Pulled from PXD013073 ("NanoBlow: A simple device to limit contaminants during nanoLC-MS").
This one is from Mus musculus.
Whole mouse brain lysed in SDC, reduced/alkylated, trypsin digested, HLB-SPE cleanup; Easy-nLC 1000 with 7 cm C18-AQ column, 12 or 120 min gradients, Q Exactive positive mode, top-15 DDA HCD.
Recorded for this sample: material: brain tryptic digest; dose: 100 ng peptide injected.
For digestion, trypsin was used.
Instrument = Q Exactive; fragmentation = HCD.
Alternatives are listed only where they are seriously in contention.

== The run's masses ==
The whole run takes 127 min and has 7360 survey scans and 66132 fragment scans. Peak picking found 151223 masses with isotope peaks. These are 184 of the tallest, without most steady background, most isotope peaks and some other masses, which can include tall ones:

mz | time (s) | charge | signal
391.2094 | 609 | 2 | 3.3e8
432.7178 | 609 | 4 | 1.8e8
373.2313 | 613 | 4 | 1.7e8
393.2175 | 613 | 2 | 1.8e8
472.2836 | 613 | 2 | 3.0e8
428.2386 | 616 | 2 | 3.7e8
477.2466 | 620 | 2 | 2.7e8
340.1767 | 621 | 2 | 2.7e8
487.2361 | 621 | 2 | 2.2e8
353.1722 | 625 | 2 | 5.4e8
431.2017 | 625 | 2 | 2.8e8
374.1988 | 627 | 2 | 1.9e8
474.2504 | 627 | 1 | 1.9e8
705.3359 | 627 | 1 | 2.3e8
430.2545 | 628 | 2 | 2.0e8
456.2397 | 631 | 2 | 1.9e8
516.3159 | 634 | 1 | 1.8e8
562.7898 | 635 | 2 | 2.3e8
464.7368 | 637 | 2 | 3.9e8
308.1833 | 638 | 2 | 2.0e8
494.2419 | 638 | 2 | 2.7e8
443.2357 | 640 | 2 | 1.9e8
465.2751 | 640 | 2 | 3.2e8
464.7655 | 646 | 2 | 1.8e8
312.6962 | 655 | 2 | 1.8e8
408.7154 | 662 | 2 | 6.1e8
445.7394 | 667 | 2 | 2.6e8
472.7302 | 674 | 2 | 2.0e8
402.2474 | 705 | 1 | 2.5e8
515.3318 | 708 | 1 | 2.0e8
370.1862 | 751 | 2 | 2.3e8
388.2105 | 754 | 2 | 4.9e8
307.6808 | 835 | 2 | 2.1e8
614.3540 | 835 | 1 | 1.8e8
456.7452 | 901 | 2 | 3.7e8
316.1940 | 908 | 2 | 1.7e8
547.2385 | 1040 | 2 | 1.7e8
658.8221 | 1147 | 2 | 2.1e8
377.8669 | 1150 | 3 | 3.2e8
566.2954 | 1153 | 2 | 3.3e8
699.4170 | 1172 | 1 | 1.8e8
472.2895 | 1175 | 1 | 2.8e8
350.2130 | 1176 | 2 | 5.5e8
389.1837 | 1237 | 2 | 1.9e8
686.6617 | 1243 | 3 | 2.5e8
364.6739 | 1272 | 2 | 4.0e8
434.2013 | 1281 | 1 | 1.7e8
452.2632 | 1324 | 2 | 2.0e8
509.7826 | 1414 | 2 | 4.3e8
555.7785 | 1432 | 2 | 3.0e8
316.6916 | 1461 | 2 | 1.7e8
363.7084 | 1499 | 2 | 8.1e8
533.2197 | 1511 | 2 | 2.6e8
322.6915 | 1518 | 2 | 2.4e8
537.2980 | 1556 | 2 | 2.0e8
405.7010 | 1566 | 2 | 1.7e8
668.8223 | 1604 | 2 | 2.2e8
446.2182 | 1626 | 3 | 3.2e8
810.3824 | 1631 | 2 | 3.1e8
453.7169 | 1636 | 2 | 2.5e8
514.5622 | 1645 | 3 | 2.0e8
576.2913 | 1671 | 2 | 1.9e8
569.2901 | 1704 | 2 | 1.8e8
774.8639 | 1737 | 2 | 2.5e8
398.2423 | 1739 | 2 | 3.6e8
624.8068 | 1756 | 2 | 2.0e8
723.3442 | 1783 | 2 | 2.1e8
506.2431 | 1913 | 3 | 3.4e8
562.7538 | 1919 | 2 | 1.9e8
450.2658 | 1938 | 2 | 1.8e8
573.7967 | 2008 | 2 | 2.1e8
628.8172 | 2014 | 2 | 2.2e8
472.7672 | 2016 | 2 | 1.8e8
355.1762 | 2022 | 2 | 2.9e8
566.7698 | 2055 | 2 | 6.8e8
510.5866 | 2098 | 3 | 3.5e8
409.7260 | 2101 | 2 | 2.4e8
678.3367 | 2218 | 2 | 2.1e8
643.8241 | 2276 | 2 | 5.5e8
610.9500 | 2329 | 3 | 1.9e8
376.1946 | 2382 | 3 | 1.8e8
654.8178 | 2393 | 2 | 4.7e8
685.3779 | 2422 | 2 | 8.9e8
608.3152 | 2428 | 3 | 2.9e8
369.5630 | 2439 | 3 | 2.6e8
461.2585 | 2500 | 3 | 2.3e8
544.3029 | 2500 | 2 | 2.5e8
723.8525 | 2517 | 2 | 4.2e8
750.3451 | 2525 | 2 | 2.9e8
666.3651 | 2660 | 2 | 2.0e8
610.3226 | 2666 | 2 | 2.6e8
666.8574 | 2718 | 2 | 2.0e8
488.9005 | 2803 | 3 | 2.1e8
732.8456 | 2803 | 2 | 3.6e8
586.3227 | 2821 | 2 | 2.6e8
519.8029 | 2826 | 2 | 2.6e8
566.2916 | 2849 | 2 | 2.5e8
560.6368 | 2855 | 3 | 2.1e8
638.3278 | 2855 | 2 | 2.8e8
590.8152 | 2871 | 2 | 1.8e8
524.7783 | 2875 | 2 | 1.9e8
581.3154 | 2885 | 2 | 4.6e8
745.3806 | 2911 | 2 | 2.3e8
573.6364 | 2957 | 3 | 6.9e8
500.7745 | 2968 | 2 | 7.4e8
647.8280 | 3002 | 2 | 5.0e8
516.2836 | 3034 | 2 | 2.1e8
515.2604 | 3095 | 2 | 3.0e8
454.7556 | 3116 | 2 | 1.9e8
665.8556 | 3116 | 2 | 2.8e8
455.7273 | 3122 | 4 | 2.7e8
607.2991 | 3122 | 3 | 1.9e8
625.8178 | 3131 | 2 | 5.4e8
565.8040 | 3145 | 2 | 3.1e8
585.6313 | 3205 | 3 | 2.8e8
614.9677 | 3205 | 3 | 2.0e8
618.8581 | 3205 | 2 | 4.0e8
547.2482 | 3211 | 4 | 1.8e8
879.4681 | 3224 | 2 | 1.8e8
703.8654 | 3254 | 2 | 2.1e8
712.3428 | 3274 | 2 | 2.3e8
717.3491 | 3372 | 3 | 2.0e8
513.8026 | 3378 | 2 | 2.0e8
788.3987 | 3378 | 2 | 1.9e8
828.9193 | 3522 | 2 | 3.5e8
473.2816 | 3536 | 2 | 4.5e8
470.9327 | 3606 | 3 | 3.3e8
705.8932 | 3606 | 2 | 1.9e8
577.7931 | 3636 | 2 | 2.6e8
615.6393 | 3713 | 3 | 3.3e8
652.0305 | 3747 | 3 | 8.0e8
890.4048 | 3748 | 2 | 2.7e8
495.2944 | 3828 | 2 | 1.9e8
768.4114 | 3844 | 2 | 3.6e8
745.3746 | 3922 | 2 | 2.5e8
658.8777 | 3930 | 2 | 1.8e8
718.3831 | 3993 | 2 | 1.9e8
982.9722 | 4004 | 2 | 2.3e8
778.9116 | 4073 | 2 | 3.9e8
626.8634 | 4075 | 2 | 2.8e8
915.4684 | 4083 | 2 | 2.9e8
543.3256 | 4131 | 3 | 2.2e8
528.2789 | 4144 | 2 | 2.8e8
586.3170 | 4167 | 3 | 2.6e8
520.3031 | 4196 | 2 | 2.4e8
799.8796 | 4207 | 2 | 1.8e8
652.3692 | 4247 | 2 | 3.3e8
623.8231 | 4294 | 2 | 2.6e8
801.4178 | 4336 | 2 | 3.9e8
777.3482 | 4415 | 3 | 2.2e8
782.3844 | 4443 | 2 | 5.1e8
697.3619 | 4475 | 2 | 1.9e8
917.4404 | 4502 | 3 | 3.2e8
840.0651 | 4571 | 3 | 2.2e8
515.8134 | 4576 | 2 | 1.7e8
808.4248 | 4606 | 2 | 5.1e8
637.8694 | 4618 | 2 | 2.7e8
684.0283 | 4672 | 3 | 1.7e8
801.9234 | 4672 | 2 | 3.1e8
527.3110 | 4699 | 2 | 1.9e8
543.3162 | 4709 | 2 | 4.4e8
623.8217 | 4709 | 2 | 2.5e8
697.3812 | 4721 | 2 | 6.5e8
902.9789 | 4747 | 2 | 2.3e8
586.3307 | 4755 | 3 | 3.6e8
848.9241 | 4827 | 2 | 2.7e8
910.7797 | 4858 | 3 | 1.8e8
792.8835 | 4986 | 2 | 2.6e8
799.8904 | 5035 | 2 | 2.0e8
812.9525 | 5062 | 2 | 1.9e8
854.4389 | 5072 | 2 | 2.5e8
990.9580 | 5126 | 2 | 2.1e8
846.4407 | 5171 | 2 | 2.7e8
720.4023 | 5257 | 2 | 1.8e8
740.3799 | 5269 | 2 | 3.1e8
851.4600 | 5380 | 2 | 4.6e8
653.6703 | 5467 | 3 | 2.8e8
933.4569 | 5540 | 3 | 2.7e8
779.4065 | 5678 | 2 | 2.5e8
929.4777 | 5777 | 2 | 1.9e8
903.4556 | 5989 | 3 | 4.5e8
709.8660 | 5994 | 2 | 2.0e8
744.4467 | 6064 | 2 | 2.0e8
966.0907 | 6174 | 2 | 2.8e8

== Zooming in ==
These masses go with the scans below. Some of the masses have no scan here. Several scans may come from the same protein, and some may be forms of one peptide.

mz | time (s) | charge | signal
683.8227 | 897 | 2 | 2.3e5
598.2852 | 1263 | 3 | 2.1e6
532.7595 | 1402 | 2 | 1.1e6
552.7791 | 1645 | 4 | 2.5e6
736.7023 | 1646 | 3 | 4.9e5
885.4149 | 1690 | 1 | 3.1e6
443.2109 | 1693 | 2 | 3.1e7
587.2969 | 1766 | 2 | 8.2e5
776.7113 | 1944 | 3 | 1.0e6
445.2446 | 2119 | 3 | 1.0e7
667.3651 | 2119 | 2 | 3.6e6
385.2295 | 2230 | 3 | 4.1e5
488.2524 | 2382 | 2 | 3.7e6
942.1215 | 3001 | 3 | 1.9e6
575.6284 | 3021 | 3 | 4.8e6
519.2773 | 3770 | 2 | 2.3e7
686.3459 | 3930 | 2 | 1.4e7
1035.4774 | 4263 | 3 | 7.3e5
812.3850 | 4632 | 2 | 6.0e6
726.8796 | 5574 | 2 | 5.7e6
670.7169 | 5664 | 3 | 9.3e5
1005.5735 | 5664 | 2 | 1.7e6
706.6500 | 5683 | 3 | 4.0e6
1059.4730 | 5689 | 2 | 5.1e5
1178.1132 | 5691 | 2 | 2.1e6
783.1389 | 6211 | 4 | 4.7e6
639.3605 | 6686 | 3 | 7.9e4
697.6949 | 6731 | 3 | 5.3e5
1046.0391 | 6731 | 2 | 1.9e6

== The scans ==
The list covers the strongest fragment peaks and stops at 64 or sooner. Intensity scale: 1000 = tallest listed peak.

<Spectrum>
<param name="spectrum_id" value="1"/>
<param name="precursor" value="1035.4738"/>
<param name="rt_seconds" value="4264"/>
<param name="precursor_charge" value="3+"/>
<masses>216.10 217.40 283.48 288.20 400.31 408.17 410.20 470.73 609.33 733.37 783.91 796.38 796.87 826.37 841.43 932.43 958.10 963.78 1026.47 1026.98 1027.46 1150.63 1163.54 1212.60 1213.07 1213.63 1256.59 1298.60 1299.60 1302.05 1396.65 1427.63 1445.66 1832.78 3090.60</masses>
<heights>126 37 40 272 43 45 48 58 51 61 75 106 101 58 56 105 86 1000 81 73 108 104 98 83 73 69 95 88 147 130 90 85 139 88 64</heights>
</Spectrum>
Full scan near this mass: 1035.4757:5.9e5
Call: TNPPGQSVSANTVAESHEGEFGC[+57.0215]TLMDLR
Certainty: 0.90
Other contenders: none
From: Plasma membrane calcium-transporting ATPase 4 (Atp2b4, Q6Q477)
Fragment assignments: 216.10 b2, 288.20 y2, 410.20 b4, 826.37 y14^2, 932.43 b19^2, 963.78 y27^3, 1026.47 y18^2, 1298.60 y11, 1396.65 y26^2, 1427.63 y12

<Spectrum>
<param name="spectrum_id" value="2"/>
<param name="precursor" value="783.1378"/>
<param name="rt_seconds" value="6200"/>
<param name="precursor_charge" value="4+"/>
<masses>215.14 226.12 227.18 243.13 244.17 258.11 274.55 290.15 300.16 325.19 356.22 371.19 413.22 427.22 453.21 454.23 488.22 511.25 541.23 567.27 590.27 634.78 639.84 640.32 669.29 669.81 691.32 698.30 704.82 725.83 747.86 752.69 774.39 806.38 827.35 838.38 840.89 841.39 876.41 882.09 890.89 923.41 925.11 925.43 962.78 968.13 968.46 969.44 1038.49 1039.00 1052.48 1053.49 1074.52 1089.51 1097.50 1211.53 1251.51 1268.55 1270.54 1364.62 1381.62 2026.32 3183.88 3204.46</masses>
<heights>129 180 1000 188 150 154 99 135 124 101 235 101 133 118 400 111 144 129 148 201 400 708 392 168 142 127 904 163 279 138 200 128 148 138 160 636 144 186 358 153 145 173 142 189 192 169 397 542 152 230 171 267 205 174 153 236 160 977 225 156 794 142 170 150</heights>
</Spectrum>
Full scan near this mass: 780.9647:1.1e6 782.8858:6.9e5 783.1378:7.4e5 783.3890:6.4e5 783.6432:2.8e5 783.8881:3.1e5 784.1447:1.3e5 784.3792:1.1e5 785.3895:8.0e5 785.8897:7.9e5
Call: LLEMNLMHAPQ[+0.9840]VADAILGNQMFTHYDR
Certainty: 0.70
Other contenders: LLEMNLMHAPQVADAILGNQMFTHYDR isolated at M+1, 0.15; LLEMN[+0.9840]LMHAPQVADAILGNQMFTHYDR, 0.10
From: Clathrin heavy chain 1 (Cltc, Q68FD5)
Fragment assignments (first sequence): 215.14 internal-LE-CO, 227.18 b2, 243.13 internal-LE, 258.11 internal-ADA, 290.15 y2, 300.16 internal-Q[+0.9840]VA, 356.22 b3, 453.21 y3, 488.22 internal-LEMN, 567.27 b10-NH3^2, 590.27 y4, 634.78 y10^2, 640.32 b11^2, 691.32 y5, 747.86 y12^2, 838.38 y6, 840.89 y14^2, 876.41 y15^2, 925.43 y24^3, 968.46 y25^3, 969.44 y7, 1039.00 y18^2, 1074.52 y19^2, 1097.50 y8, 1211.53 y9, 1251.51 y10-NH3, 1268.55 y10, 1364.62 y11-NH3, 1381.62 y11

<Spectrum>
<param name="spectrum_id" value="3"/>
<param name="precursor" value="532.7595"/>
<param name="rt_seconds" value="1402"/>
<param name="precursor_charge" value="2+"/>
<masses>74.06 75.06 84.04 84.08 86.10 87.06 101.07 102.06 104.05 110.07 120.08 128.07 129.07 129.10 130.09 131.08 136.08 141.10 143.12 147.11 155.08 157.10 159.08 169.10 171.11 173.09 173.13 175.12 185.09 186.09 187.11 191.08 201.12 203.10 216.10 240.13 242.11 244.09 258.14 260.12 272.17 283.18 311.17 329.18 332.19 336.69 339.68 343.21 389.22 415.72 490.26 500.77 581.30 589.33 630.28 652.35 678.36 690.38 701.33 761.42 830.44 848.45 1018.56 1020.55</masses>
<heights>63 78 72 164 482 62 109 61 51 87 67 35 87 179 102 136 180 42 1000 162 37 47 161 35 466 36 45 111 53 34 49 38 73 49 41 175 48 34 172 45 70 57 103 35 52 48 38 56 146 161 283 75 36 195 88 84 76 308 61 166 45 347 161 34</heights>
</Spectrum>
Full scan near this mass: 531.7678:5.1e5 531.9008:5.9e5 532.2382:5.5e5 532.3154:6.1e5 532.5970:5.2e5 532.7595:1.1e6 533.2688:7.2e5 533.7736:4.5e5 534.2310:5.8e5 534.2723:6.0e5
Call: SLGAEMDSVR
Certainty: 0.60
Other contenders: SVC[+57.0215]EGSNALK, 0.10
Different peptides fit this precursor.
From: Transcription factor COE2 (Ebf2, O08792), if the peptide is right
Fragment assignments (first sequence): 84.04 imm E-H2O, 86.10 imm L/I, 102.06 imm E, 104.05 imm M, 173.13 a2, 175.12 y1, 201.12 b2, 240.13 b3-H2O, 258.14 b3, 311.17 b4-H2O, 329.18 b4, 343.21 y3-H2O

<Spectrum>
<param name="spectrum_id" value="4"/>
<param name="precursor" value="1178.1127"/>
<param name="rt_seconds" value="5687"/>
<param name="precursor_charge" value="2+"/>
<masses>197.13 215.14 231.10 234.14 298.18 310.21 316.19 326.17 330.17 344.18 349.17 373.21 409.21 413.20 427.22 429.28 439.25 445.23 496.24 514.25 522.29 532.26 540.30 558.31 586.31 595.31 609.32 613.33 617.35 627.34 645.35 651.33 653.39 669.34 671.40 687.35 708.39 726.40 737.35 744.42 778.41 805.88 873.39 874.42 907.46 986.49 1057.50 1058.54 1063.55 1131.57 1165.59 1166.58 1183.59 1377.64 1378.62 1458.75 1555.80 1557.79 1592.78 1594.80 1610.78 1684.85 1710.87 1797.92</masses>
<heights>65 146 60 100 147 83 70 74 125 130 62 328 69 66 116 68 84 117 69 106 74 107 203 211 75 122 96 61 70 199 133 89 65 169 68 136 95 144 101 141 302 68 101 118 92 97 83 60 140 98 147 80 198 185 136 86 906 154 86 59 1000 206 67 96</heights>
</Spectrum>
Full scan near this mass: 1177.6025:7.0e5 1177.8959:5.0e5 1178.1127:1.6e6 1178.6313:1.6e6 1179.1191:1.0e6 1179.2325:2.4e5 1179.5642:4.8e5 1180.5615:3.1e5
Call: ITLTEIEPPLMTATQETIPEK
Certainty: 0.90
Other contenders: none
From: Reticulon-1 (Rtn1, Q8K0T0)
Fragment assignments: 197.13 b2-H2O, 215.14 b2, 298.18 internal-TLT-H2O, 310.21 b3-H2O, 316.19 internal-TLT, 326.17 internal-LTE-H2O, 344.18 internal-LTE, 373.21 y3, 429.28 b4, 445.23 internal-TLTE, 540.30 b5-H2O, 558.31 b5, 653.39 b6-H2O, 671.40 b6, 778.41 y14^2, 1458.75 y13, 1555.80 y14, 1684.85 y15, 1797.92 y16

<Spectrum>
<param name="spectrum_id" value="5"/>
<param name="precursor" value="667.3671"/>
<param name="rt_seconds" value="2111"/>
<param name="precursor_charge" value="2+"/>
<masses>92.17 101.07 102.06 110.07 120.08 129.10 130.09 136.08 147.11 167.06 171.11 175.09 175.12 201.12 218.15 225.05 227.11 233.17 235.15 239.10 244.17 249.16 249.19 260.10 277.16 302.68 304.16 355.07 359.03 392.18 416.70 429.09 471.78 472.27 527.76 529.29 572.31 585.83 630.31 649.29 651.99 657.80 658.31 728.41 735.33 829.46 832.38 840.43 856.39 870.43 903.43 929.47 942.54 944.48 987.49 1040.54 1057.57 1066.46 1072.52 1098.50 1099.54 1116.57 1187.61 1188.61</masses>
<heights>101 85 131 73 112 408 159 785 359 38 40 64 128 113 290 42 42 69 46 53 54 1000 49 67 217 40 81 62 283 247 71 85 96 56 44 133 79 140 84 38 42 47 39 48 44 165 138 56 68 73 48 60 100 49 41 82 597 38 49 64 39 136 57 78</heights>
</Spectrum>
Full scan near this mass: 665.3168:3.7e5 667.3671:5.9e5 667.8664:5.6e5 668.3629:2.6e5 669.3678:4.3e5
Call: YIDITRPQEAK
Certainty: 0.99
Other contenders: none
From: Reticulon-1 (Rtn1, Q8K0T0)
Fragment assignments: 101.07 imm Q, 102.06 imm E, 129.10 y1-H2O, 130.09 y1-NH3, 136.08 imm Y, 147.11 y1, 201.12 y2-NH3, 218.15 y2, 249.16 a2, 277.16 b2, 392.18 b3, 471.78 y8^2, 529.29 y9^2, 572.31 y5, 585.83 y10^2, 728.41 y6, 829.46 y7, 942.54 y8, 1040.54 y9-NH3, 1057.57 y9, 1099.54 b9-NH3, 1116.57 b9, 1187.61 b10, 1188.61 b10 isotope

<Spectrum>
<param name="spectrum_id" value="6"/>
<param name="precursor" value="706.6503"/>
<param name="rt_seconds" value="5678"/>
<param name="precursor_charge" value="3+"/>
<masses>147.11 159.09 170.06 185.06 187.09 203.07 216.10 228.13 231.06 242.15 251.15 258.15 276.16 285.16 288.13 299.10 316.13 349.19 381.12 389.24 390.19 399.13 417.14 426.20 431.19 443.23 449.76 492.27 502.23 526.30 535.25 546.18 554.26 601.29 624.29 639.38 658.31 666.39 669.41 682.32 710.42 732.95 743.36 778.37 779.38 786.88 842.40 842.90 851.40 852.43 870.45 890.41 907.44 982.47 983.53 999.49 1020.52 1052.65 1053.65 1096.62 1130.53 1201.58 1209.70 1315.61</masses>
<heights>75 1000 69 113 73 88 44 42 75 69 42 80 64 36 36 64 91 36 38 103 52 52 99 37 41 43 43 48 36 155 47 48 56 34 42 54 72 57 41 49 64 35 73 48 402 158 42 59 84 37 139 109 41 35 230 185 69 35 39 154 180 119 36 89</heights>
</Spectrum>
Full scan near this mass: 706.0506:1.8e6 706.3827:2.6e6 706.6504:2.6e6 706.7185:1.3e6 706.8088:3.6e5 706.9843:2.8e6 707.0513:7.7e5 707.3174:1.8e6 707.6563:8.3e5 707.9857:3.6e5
Call: DDWESGLNAMEC[+57.0215]ALHLEK
Certainty: 0.99
Other contenders: none
From: Ferritin heavy chain (Fth1, P09528)
Fragment assignments: 147.11 y1, 159.09 imm W, 203.07 a2, 228.13 internal-LN, 231.06 b2, 251.15 internal-LH, 258.15 y2-H2O, 276.16 y2, 285.16 internal-GLN, 288.13 internal-WE-CO, 316.13 internal-WE, 389.24 y3, 399.13 b3-H2O, 417.14 b3, 526.30 y4, 546.18 b4, 601.29 y10^2, 639.38 y5, 658.31 y11^2, 710.42 y6, 743.36 y13^2, 778.37 y14-NH3^2, 786.88 y14^2, 842.40 y15-H2O^2, 842.90 y15-H2O^2 isotope, 851.40 y15^2, 870.45 y7, 982.47 y8-NH3, 999.49 y8, 1130.53 y9, 1201.58 y10, 1315.61 y11

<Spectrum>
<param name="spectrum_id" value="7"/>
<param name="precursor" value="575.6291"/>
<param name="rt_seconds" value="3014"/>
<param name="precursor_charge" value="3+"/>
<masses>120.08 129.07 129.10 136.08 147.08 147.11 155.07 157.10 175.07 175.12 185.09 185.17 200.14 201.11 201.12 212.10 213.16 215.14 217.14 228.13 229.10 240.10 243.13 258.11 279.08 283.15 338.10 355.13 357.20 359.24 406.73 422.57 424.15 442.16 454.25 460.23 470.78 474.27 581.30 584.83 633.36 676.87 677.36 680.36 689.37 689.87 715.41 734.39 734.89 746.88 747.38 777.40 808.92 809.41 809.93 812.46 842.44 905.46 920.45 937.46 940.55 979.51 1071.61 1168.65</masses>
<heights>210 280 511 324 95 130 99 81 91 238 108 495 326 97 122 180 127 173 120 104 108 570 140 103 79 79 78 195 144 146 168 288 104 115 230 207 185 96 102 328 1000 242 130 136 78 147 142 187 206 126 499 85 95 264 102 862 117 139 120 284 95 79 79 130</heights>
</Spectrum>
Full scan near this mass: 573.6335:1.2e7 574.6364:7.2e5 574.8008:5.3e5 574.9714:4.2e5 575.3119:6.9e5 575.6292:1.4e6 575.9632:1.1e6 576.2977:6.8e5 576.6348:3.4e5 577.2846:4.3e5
Call: EQDSPPMKPGALDAIR
Certainty: 0.99
Other contenders: none
From: Reticulon-1 (Rtn1, Q8K0T0)
Fragment assignments: 175.12 y1, 240.10 b2-H2O, 258.11 b2, 355.13 b3-H2O, 357.20 internal-PMK, 359.24 y3, 406.73 y8^2, 442.16 b4-H2O, 454.25 internal-PPMK, 470.78 y9^2, 474.27 y4, 584.83 y11^2, 633.36 y12^2, 676.87 y13^2, 715.41 y7, 734.39 y14^2, 734.89 y14^2 isotope, 812.46 y8, 940.55 y9, 1071.61 y10, 1168.65 y11
Another precursor seems to contribute: LVQEVTDFAK/2 at m/z 575.31, with 147.11 y1, 213.16 b2, 581.30 y5, 680.36 y6, 809.41 y7, 937.46 y8

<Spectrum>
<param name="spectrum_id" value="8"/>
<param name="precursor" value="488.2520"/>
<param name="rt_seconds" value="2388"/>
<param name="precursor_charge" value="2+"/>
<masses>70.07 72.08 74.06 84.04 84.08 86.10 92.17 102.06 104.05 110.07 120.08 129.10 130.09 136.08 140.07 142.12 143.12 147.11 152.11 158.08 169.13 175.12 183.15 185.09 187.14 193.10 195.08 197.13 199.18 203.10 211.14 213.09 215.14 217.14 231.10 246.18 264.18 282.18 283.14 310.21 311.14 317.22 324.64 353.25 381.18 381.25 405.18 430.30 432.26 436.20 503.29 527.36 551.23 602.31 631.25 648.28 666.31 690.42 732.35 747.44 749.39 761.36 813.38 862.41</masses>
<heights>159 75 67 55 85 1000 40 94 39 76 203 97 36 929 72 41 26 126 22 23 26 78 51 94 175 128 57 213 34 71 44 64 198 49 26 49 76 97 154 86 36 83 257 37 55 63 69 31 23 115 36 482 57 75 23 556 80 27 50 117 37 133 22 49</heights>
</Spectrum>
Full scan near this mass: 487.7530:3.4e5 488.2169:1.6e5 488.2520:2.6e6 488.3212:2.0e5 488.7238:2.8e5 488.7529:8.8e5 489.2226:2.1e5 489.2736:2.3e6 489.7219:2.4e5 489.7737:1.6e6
Call: LTLPDTC[+57.0215]R
Certainty: 0.99
Other contenders: none
From: AP-3 complex subunit beta-2 (Ap3b2, Q9JME5)
Fragment assignments: 70.07 imm P, 74.06 imm T, 86.10 imm L/I, 175.12 y1, 183.15 internal-LP-CO, 185.09 internal-PD-CO, 187.14 a2, 197.13 b2-H2O, 211.14 internal-LP, 213.09 internal-PD, 215.14 b2, 310.21 b3-H2O, 324.64 y5^2, 381.18 y6^2, 436.20 y3, 551.23 y4, 631.25 y5-NH3, 648.28 y5, 761.36 y6, 862.41 y7

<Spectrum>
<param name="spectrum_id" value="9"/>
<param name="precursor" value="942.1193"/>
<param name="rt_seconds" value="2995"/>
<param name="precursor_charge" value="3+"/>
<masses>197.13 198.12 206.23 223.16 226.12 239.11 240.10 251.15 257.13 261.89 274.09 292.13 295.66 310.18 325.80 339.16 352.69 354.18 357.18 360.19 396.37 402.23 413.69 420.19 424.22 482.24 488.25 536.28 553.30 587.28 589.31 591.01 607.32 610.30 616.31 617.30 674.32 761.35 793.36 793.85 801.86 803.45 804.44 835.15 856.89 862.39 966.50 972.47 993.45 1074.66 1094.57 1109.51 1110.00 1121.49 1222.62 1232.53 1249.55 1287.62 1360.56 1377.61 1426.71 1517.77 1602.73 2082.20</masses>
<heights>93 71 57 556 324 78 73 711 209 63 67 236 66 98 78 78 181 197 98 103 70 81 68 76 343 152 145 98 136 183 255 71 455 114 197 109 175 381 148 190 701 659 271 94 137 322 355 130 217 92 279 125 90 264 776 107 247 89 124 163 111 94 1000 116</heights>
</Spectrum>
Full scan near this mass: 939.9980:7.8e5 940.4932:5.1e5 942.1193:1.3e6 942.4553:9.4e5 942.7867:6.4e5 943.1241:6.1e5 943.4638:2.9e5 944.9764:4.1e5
Call: HIPTSAPVYQQPQQQQMTSSYGGYK
Certainty: 0.99
Other contenders: none
From: LIM and SH3 domain protein 1 (Lasp1, Q61792)
Fragment assignments: 197.13 internal-PV, 198.12 internal-QP-CO, 223.16 a2, 226.12 internal-QP, 251.15 b2, 257.13 internal-QQ, 292.13 internal-YQ, 310.18 y2, 352.69 b7^2, 354.18 internal-QQP, 357.18 internal-PTSA, 360.19 internal-PVY, 402.23 b8^2, 420.19 internal-YQQ, 424.22 y4, 482.24 internal-QQPQ, 488.25 internal-PVYQ, 536.28 b5, 553.30 internal-PTSAPV, 587.28 y5, 589.31 b6-H2O, 607.32 b6, 610.30 internal-PQQQQ, 616.31 internal-PVYQQ, 674.32 y6, 761.35 y7, 793.36 y14-NH3^2, 793.85 y14-NH3^2 isotope, 801.86 y14^2, 803.45 b8, 856.89 y15-H2O^2, 862.39 y8, 966.50 b9, 993.45 y9, 1094.57 b10, 1109.51 y19^2, 1121.49 y10, 1222.62 b11, 1232.53 y11-NH3, 1249.55 y11, 1287.62 y23^2, 1377.61 y12, 1602.73 y14

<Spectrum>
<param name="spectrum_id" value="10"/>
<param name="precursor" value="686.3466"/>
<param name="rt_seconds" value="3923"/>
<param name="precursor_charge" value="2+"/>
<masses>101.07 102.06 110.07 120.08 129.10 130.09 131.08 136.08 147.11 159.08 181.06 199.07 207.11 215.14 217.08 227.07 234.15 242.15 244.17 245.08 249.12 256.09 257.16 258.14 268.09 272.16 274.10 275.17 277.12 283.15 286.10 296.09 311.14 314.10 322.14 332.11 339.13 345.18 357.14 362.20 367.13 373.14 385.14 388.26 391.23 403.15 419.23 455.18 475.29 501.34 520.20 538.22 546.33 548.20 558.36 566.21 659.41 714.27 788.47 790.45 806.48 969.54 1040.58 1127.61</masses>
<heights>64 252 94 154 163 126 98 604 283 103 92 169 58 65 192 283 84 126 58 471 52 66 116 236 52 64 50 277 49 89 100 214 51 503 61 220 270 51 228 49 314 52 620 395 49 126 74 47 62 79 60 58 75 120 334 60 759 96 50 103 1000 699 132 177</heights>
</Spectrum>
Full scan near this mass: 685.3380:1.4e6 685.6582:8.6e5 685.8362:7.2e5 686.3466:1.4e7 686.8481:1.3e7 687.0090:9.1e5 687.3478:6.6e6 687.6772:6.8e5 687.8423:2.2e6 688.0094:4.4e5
Call: EDSAYFTGILQK
Certainty: 0.99
Other contenders: none
From: Reticulon-1 (Rtn1, Q8K0T0)
Fragment assignments: 101.07 imm Q, 102.06 a1, 120.08 imm F, 129.10 y1-H2O, 130.09 y1-NH3, 131.08 internal-SA-CO, 136.08 imm Y, 147.11 y1, 159.08 internal-SA, 217.08 a2, 227.07 b2-H2O, 242.15 internal-LQ, 245.08 b2, 249.12 internal-FT, 256.09 internal-DSA-H2O, 257.16 y2-H2O, 258.14 y2-NH3, 272.16 internal-TGI, 274.10 internal-DSA, 275.17 y2, 283.15 internal-YF-CO, 311.14 internal-YF, 314.10 b3-H2O, 322.14 internal-SAY, 332.11 b3, 385.14 b4-H2O, 388.26 y3, 403.15 b4, 419.23 internal-FTGI, 501.34 y4, 538.22 a5, 548.20 b5-H2O, 558.36 y5, 566.21 b5, 659.41 y6, 788.47 y7-H2O, 806.48 y7, 969.54 y8, 1040.58 y9, 1127.61 y10

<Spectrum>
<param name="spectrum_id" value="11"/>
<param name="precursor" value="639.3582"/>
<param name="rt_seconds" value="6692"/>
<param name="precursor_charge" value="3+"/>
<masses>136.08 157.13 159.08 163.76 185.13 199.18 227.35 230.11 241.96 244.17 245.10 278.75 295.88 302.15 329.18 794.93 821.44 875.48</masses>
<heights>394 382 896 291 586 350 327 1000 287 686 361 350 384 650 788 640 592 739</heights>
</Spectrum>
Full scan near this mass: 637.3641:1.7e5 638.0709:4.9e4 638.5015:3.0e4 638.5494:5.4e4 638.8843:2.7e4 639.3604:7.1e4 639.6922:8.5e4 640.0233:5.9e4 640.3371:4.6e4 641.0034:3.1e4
Call: SAAVVMAVAQLYFHLAPK
Certainty: 0.90
Other contenders: none
From: AP-3 complex subunit beta-2 (Ap3b2, Q9JME5)
Fragment assignments: 136.08 imm Y, 157.13 internal-LA-CO, 159.08 b2, 185.13 internal-LA, 230.11 b3, 244.17 y2, 302.15 internal-VMA, 329.18 b4, 875.48 y7

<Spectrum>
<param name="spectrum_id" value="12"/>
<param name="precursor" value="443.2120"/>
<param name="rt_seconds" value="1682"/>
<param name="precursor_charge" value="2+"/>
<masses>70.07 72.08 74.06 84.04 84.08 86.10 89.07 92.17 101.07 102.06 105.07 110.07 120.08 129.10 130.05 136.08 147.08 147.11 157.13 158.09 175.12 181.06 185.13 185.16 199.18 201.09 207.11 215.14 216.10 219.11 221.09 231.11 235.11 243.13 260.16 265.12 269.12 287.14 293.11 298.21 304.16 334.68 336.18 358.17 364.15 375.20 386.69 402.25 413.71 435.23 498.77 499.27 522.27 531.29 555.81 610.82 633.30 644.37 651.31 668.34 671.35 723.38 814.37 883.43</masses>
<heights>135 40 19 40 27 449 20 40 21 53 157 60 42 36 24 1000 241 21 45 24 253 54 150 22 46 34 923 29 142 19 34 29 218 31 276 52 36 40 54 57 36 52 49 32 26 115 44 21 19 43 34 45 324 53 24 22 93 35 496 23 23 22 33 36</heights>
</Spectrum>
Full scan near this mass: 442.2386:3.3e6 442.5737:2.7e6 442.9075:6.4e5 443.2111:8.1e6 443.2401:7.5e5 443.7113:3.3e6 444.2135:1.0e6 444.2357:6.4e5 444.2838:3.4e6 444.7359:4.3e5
Call: AYEFAER
Certainty: 0.99
Other contenders: none
From: Clathrin heavy chain 1 (Cltc, Q68FD5)
Fragment assignments: 84.04 imm E-H2O, 102.06 imm E, 120.08 imm F, 136.08 imm Y, 158.09 y1-NH3, 175.12 y1, 201.09 internal-AE, 207.11 a2, 219.11 internal-FA, 235.11 b2, 265.12 internal-YE-CO, 287.14 y2-NH3, 293.11 internal-YE, 304.16 y2, 358.17 y3-NH3, 364.15 b3, 375.20 y3, 522.27 y4, 633.30 y5-H2O, 651.31 y5, 814.37 y6

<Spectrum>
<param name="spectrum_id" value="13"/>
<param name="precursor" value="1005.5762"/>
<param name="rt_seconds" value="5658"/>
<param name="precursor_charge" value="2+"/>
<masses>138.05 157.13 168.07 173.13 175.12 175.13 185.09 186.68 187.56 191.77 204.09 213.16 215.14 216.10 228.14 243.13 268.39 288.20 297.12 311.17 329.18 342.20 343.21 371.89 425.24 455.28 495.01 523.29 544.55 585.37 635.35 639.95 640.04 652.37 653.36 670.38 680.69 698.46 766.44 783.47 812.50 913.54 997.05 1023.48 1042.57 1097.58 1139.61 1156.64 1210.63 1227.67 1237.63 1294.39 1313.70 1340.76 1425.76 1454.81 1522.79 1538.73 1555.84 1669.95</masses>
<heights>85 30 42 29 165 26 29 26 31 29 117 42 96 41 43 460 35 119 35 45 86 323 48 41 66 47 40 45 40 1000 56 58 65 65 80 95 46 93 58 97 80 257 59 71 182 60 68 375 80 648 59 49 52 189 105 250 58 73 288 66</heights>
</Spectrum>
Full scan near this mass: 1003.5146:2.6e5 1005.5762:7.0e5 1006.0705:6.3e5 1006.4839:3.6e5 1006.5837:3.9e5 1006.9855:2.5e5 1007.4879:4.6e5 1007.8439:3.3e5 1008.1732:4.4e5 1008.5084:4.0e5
Call: LEVLTNLANETNIPTVLR
Certainty: 0.99
Other contenders: none
From: AP-3 complex subunit beta-2 (Ap3b2, Q9JME5)
Fragment assignments: 175.12 y1, 213.16 internal-VL, 215.14 a2, 216.10 internal-TN, 228.14 internal-NL, 243.13 b2, 288.20 y2, 311.17 internal-LTN-H2O, 329.18 internal-LTN, 342.20 b3, 455.28 b4, 585.37 y5, 652.37 b6-H2O, 653.36 b6-NH3, 670.38 b6, 698.46 y6, 766.44 b7-NH3, 783.47 b7, 812.50 y7, 913.54 y8, 997.05 parent-NH3^2, 1042.57 y9, 1097.58 b10, 1139.61 y10-NH3, 1156.64 y10, 1210.63 y11-NH3, 1227.67 y11, 1340.76 y12, 1425.76 b13, 1454.81 y13, 1522.79 b14, 1555.84 y14

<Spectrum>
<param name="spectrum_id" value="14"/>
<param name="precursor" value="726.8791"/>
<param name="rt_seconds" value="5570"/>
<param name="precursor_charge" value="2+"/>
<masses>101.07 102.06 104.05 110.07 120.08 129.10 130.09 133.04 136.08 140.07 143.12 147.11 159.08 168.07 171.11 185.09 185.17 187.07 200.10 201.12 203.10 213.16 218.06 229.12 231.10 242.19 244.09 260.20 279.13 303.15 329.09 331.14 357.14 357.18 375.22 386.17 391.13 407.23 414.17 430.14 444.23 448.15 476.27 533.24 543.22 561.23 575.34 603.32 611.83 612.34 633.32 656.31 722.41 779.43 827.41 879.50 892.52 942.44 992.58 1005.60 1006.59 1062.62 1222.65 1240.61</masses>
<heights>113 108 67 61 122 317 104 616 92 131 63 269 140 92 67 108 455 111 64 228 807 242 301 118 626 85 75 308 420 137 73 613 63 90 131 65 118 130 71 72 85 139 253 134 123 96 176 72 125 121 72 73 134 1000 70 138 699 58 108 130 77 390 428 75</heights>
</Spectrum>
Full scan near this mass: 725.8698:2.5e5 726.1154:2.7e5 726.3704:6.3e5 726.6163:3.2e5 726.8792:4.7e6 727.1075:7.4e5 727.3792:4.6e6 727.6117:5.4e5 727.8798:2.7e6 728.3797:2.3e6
Call: TEC[+57.0215]GLLGFVTDLK
Certainty: 0.99
Other contenders: none
From: Plasma membrane calcium-transporting ATPase 4 (Atp2b4, Q6Q477)
Fragment assignments: 102.06 imm E, 120.08 imm F, 129.10 y1-H2O, 130.09 y1-NH3, 133.04 imm C(cam), 143.12 internal-GL-CO, 147.11 y1, 171.11 internal-GL, 201.12 internal-VT, 203.10 a2, 218.06 internal-C[+57.0215]G, 229.12 internal-DL, 231.10 b2, 242.19 y2-H2O, 260.20 y2, 331.14 internal-C[+57.0215]GL, 375.22 y3, 391.13 b3, 430.14 b4-H2O, 444.23 internal-C[+57.0215]GLL, 448.15 b4, 476.27 y4, 533.24 a5, 543.22 b5-H2O, 561.23 b5, 575.34 y5, 603.32 y11-NH3^2, 611.83 y11^2, 656.31 b6-H2O, 722.41 y6, 779.43 y7, 892.52 y8, 1005.60 y9, 1062.62 y10, 1222.65 y11

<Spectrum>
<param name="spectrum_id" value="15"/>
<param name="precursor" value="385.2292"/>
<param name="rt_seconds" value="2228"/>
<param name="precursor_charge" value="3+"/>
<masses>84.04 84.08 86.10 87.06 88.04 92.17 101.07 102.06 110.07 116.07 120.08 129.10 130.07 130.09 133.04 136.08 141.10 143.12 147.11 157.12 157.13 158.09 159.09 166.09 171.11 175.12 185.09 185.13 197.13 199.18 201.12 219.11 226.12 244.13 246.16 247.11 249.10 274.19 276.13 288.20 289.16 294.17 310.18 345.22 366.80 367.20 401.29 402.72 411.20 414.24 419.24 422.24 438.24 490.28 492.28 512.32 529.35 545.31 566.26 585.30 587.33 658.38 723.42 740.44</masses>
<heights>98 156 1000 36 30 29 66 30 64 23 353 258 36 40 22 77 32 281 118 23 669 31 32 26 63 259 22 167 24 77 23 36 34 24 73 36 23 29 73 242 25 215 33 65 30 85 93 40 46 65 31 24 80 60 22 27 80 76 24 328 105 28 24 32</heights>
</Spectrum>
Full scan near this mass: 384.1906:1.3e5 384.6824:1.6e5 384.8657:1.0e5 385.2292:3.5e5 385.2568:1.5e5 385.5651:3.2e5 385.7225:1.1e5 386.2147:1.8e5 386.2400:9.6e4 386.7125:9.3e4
Call: GLKDPNQLIR
Certainty: 0.99
Other contenders: none
From: AP-3 complex subunit beta-2 (Ap3b2, Q9JME5)
Fragment assignments: 84.04 imm Q-NH3, 84.08 imm K-NH3, 86.10 imm L/I, 87.06 imm N, 88.04 imm D, 101.07 imm Q, 141.10 b3-H2O^2, 143.12 a2, 158.09 y1-NH3, 171.11 b2, 175.12 y1, 288.20 y2, 401.29 y3, 414.24 b4, 490.28 b9^2, 492.28 y8^2, 512.32 y4-NH3, 529.35 y4, 723.42 y6-NH3, 740.44 y6

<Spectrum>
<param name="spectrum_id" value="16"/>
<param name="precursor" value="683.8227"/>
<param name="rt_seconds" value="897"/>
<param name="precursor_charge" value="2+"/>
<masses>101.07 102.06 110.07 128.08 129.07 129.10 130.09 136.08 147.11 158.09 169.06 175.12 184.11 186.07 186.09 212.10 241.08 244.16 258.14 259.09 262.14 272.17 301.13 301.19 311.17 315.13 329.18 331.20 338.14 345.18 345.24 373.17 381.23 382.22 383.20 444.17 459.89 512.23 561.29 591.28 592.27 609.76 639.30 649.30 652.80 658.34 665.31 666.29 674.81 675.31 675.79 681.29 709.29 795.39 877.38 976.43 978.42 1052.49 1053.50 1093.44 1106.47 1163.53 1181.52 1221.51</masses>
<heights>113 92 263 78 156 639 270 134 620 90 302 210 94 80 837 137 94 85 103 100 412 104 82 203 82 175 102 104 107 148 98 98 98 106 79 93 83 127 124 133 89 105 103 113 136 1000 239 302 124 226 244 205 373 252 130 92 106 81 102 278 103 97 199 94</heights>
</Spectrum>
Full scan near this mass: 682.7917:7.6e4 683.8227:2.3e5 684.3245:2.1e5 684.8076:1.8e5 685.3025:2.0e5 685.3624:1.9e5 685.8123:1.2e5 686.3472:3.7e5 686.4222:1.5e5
Call: GQEEQHPGLEDK
Certainty: 0.99
Other contenders: none
From: Reticulon-1 (Rtn1, Q8K0T0)
Fragment assignments: 101.07 imm Q, 102.06 imm E, 110.07 imm H, 129.10 y1-H2O, 130.09 y1-NH3, 147.11 y1, 158.09 a2, 169.06 b2-NH3, 186.09 b2, 241.08 internal-EE-H2O, 259.09 internal-EE, 262.14 y2, 315.13 b3, 373.17 y3-H2O, 444.17 b4, 512.23 internal-PGLED, 561.29 y5, 591.28 y10^2, 658.34 y6, 674.81 parent-H2O^2, 675.31 parent-NH3^2, 709.29 b6, 795.39 y7, 976.43 b9, 1052.49 y9, 1053.50 y9 isotope, 1163.53 y10-H2O

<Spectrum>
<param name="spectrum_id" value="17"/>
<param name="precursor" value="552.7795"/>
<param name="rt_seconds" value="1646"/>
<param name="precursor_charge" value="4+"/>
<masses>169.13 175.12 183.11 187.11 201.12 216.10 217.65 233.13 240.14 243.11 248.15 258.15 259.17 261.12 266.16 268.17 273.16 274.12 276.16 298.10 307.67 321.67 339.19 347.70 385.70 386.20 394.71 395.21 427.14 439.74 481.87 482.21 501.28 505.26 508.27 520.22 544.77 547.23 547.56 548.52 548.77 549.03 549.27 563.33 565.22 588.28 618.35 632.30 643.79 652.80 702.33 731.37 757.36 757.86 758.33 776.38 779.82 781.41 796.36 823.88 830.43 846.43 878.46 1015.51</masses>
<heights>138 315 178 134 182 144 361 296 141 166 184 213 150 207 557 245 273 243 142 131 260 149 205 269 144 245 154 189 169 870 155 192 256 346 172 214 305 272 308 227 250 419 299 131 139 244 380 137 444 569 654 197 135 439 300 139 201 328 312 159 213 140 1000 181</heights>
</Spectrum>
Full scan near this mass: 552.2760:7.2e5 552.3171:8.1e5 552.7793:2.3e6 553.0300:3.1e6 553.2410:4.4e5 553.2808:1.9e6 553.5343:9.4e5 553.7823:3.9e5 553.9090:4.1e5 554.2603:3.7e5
Call: HKPVTNQVEC[+57.0215]HPYLTQEK
Certainty: 0.99
Other contenders: none
From: aldose reductase (Akr1b10, Q8BIV6)
Fragment assignments: 183.11 internal-VT-H2O, 201.12 internal-VT, 216.10 internal-TN, 233.13 internal-PY-CO, 243.11 internal-NQ, 248.15 b2-H2O, 258.15 y2-H2O, 261.12 internal-PY, 266.16 b2, 273.16 b5-H2O^2, 276.16 y2, 298.10 internal-C[+57.0215]H, 339.19 b6^2, 394.71 b7-NH3^2, 427.14 internal-EC[+57.0215]H, 439.74 y7^2, 505.26 y4, 508.27 y8^2, 548.52 parent-NH3^4, 548.77 parent-NH3^4 isotope, 549.03 parent-NH3^4 2nd isotope, 549.27 parent-NH3^4 3rd isotope, 563.33 b5, 588.28 y9^2, 618.35 y5, 643.79 y10-H2O^2, 652.80 y10^2, 702.33 y11^2, 757.36 y12-H2O^2, 757.86 y12-NH3^2, 781.41 y6, 878.46 y7

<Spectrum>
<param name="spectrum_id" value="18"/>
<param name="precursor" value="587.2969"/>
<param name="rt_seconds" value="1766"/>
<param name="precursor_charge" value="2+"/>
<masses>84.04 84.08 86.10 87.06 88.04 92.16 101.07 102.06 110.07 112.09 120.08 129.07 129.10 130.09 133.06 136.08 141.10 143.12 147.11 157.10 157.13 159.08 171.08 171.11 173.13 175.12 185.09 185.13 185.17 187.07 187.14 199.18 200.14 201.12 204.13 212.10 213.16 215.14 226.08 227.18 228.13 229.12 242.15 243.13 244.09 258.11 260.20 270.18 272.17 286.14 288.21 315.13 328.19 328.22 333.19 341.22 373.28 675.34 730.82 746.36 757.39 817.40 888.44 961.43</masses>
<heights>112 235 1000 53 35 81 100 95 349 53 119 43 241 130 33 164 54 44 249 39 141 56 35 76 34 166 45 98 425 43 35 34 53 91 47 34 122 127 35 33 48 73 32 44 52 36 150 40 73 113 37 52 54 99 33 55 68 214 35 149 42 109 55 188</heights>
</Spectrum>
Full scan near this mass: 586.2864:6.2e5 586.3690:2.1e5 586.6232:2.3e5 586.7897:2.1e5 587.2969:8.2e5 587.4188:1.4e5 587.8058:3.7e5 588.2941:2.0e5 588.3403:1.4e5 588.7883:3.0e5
Call: LGDAAGSC[+57.0215]PGIR
Certainty: 0.90
Other contenders: none
From: Coiled-coil domain-containing protein 85A (Ccdc85a, Q5SP85)
Fragment assignments: 86.10 imm L/I, 88.04 imm D, 112.09 imm R-NH3, 143.12 a2, 171.11 b2, 175.12 y1, 244.09 internal-GDA, 258.11 internal-DAA, 286.14 b3, 288.21 y2, 315.13 internal-GDAA, 746.36 y7, 817.40 y8, 888.44 y9

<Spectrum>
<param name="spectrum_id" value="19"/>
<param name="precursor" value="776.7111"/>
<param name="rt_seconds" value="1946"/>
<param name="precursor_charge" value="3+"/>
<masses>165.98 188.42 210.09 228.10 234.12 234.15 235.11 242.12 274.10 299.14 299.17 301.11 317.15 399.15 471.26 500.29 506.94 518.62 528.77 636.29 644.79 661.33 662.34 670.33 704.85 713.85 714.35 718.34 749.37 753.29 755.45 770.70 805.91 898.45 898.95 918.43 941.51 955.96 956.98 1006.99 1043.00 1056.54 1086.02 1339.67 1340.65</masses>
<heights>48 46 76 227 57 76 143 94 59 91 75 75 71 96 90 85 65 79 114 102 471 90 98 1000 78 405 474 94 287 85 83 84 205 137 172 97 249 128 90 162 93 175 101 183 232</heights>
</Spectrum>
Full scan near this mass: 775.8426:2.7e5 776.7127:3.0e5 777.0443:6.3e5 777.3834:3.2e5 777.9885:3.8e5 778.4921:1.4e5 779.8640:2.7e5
Call: ASSATDGQLASPGEN[+0.9840]GEVRPGQAK
Certainty: 0.90
Other contenders: none
From: Protein kinase C epsilon type (Prkce, P16054)
Fragment assignments: 228.10 b3-H2O, 242.12 internal-SPG, 299.14 b4-H2O, 299.17 internal-GQL, 301.11 internal-DGQ, 317.15 b4, 399.15 internal-PGEN[+0.9840], 471.26 y9^2, 500.29 y5, 528.77 y10^2, 661.33 y13-H2O^2, 670.33 y13^2, 704.85 y14-H2O^2, 713.85 y14^2, 714.35 y14^2 isotope, 749.37 y15^2, 755.45 y7, 770.70 parent-H2O^3, 805.91 y16^2, 898.45 y18^2, 898.95 y18^2 isotope, 941.51 y9, 955.96 y19^2, 1056.54 y10, 1339.67 y13

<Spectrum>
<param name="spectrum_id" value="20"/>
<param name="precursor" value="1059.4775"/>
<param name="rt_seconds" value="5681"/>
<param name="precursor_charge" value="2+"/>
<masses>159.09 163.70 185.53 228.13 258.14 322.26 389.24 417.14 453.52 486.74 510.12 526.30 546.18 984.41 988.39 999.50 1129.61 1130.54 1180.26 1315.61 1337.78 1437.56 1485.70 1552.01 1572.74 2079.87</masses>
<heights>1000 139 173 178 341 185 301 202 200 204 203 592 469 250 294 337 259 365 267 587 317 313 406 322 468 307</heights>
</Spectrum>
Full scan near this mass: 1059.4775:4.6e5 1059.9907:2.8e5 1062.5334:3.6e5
The same neutral mass as scan 6, at another charge and at about the same time. Recurring here: scan 6's b3, b4, y3, y4, y8, y9 and y11.
Call: DDWESGLNAMEC[+57.0215]ALHLEK
Certainty: 0.90
Other contenders: none
From: Ferritin heavy chain (Fth1, P09528)
Fragment assignments: 159.09 imm W, 228.13 internal-LN, 258.14 y2-H2O, 389.24 y3, 417.14 b3, 526.30 y4, 546.18 b4, 988.39 b9, 999.50 y8, 1130.54 y9, 1315.61 y11, 1485.70 y13, 1572.74 y14

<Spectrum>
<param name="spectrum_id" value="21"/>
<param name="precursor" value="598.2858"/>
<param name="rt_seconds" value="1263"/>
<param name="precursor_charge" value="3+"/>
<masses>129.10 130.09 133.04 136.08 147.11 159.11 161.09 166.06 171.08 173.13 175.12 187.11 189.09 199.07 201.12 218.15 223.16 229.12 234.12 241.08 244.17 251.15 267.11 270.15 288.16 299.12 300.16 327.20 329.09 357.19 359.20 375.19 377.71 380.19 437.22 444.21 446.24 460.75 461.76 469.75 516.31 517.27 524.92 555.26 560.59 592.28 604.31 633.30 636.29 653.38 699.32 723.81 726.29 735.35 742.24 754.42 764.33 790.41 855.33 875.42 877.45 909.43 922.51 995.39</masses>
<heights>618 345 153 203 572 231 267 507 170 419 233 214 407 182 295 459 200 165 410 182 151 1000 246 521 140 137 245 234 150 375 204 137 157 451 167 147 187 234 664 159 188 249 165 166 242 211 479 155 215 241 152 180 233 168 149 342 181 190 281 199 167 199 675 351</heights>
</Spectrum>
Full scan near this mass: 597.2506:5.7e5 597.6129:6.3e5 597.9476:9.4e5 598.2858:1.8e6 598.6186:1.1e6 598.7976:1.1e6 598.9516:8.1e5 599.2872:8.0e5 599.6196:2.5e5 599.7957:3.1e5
Call: IHEGC[+57.0215]EEP[+15.9949]ATHNALAK
Certainty: 0.30
Other contenders: none
From: Clathrin heavy chain 1 (Cltc, Q68FD5), if the peptide is right
Fragment assignments: 129.10 y1-H2O, 130.09 y1-NH3, 133.04 imm C(cam), 147.11 y1, 201.12 y2-NH3, 218.15 y2, 223.16 a2, 251.15 b2, 299.12 b5^2, 377.71 y7^2, 380.19 b3, 437.22 b4, 460.75 y9-H2O^2, 469.75 y9^2, 516.31 y5, 560.59 y15^3, 592.28 parent-H2O^3, 653.38 y6, 726.29 b6, 754.42 y7, 855.33 b7

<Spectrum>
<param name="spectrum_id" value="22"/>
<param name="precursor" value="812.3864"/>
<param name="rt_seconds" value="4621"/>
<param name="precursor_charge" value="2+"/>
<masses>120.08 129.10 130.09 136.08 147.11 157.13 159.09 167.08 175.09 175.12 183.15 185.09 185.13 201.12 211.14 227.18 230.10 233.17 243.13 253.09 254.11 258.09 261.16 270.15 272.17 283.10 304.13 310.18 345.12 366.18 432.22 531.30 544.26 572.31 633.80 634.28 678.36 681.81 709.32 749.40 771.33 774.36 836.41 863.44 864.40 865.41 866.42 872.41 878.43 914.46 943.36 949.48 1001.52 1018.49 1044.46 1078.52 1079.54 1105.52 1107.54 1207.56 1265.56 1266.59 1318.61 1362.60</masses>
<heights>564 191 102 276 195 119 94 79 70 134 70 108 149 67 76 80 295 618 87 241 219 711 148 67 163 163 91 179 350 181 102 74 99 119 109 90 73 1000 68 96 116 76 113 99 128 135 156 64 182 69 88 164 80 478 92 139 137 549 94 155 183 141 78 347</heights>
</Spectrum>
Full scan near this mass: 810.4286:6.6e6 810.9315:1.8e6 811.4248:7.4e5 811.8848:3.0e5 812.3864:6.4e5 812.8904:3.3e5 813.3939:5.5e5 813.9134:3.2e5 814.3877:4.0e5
Call: AMTLEEAEAFVGAER
Certainty: 0.98
Other contenders: none
From: Plexin-B2 (Plxnb2, B2RXS4)
Fragment assignments: 120.08 imm F, 175.09 a2, 175.12 y1, 304.13 b3, 432.22 y4, 678.36 y6, 749.40 y7, 878.43 y8, 949.48 y9, 1078.52 y10, 1207.56 y11
Another precursor seems to contribute: FIPC[+57.0215]SPFSDYVYK/2 at m/z 811.88, with 147.11 y1, 261.16 b2, 310.18 y2, 572.31 y4, 774.36 y6, 1018.49 y8, 1105.52 y9, 1265.56 y10, 1362.60 y11

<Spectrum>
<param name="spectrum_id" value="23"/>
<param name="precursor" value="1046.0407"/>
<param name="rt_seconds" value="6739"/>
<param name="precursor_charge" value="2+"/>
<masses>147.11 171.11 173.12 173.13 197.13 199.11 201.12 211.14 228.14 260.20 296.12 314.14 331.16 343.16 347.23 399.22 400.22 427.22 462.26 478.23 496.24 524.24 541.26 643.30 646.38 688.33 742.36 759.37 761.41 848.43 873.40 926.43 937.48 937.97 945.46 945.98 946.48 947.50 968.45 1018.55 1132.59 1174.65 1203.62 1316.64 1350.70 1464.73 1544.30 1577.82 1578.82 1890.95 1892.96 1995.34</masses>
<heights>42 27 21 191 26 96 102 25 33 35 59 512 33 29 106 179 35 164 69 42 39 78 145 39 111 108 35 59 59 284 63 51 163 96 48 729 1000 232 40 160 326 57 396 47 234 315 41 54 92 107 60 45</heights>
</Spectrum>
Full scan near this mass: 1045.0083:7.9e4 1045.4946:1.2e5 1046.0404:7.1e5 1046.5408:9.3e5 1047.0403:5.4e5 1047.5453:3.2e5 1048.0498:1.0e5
Call: TVPTDINFANAVSDALDSLK
Certainty: 0.99
Other contenders: none
From: Glycerophosphocholine cholinephosphodiesterase ENPP6 (Enpp6, Q8BGN3)
Fragment assignments: 147.11 y1, 171.11 internal-AV, 173.13 a2, 197.13 internal-VP, 199.11 internal-PT, 201.12 b2, 228.14 internal-IN, 260.20 y2, 296.12 internal-PTD-H2O, 314.14 internal-PTD, 343.16 internal-DIN, 347.23 y3, 399.22 b4, 427.22 internal-PTDI, 462.26 y4, 496.24 b5-H2O, 541.26 internal-PTDIN, 646.38 y6, 688.33 internal-PTDINF, 761.41 y7, 848.43 y8, 945.98 y18^2, 946.48 y18^2 isotope, 947.50 y9, 1018.55 y10, 1132.59 y11, 1203.62 y12, 1350.70 y13, 1464.73 y14, 1577.82 y15, 1578.82 y15 isotope, 1890.95 y18

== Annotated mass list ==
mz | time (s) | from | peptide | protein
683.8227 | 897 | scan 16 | GQEEQHPGLEDK | Rtn1
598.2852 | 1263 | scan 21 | IHEGC[+57.0215]EEP[+15.9949]ATHNALAK (only a guess) | Cltc, if the peptide is right
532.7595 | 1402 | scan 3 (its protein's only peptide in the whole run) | SLGAEMDSVR (uncertain) | Ebf2, if the peptide is right (rests on one peptide)
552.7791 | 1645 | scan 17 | HKPVTNQVEC[+57.0215]HPYLTQEK | Akr1b10
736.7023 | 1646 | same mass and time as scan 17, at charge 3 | HKPVTNQVEC[+57.0215]HPYLTQEK | Akr1b10
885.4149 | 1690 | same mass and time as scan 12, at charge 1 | AYEFAER | Cltc
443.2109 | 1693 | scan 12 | AYEFAER | Cltc
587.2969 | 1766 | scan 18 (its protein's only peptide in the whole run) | LGDAAGSC[+57.0215]PGIR | Ccdc85a (rests on one peptide)
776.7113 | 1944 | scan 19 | ASSATDGQLASPGEN[+0.9840]GEVRPGQAK | Prkce
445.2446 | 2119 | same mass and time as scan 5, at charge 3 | YIDITRPQEAK | Rtn1
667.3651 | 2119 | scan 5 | YIDITRPQEAK | Rtn1
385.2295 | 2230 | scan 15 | GLKDPNQLIR | Ap3b2
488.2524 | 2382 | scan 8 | LTLPDTC[+57.0215]R | Ap3b2
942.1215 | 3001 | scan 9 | HIPTSAPVYQQPQQQQMTSSYGGYK | Lasp1
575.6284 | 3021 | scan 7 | EQDSPPMKPGALDAIR | Rtn1
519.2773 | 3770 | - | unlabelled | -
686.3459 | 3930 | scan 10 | EDSAYFTGILQK | Rtn1
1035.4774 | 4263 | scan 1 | TNPPGQSVSANTVAESHEGEFGC[+57.0215]TLMDLR | Atp2b4
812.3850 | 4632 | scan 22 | AMTLEEAEAFVGAER | Plxnb2
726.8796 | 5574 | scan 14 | TEC[+57.0215]GLLGFVTDLK | Atp2b4
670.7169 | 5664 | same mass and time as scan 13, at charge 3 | LEVLTNLANETNIPTVLR | Ap3b2
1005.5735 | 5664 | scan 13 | LEVLTNLANETNIPTVLR | Ap3b2
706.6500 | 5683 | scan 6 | DDWESGLNAMEC[+57.0215]ALHLEK | Fth1
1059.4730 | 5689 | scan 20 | DDWESGLNAMEC[+57.0215]ALHLEK | Fth1
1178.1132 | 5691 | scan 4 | ITLTEIEPPLMTATQETIPEK | Rtn1
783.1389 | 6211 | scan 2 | LLEMNLMHAPQ[+0.9840]VADAILGNQMFTHYDR (modification uncertain) | Cltc
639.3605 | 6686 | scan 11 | SAAVVMAVAQLYFHLAPK | Ap3b2
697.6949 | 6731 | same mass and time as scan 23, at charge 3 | TVPTDINFANAVSDALDSLK | Enpp6
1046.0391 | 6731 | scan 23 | TVPTDINFANAVSDALDSLK | Enpp6

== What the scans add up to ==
- Scans 1 and 14: 2 peptides of Plasma membrane calcium-transporting ATPase 4 (Atp2b4, Q6Q477). These scans cover residues 2-30 and 536-548 of its 1205 residues.
- Scans 2 and 12: 2 peptides of Clathrin heavy chain 1 (Cltc, Q68FD5). These scans cover residues 584-610 and 1095-1101 of its 1675 residues. Scan 21 may belong here too.
- Scans 4, 5, 7, 10 and 16: 5 peptides of Reticulon-1 (Rtn1, Q8K0T0). These scans cover residues 118-129, 196-218, 283-303 and 484-499 of its 780 residues.
- Scans 8, 11, 13 and 15: 4 peptides of AP-3 complex subunit beta-2 (Ap3b2, Q9JME5). These scans cover residues 118-127, 317-334, 395-412 and 999-1006 of its 1082 residues.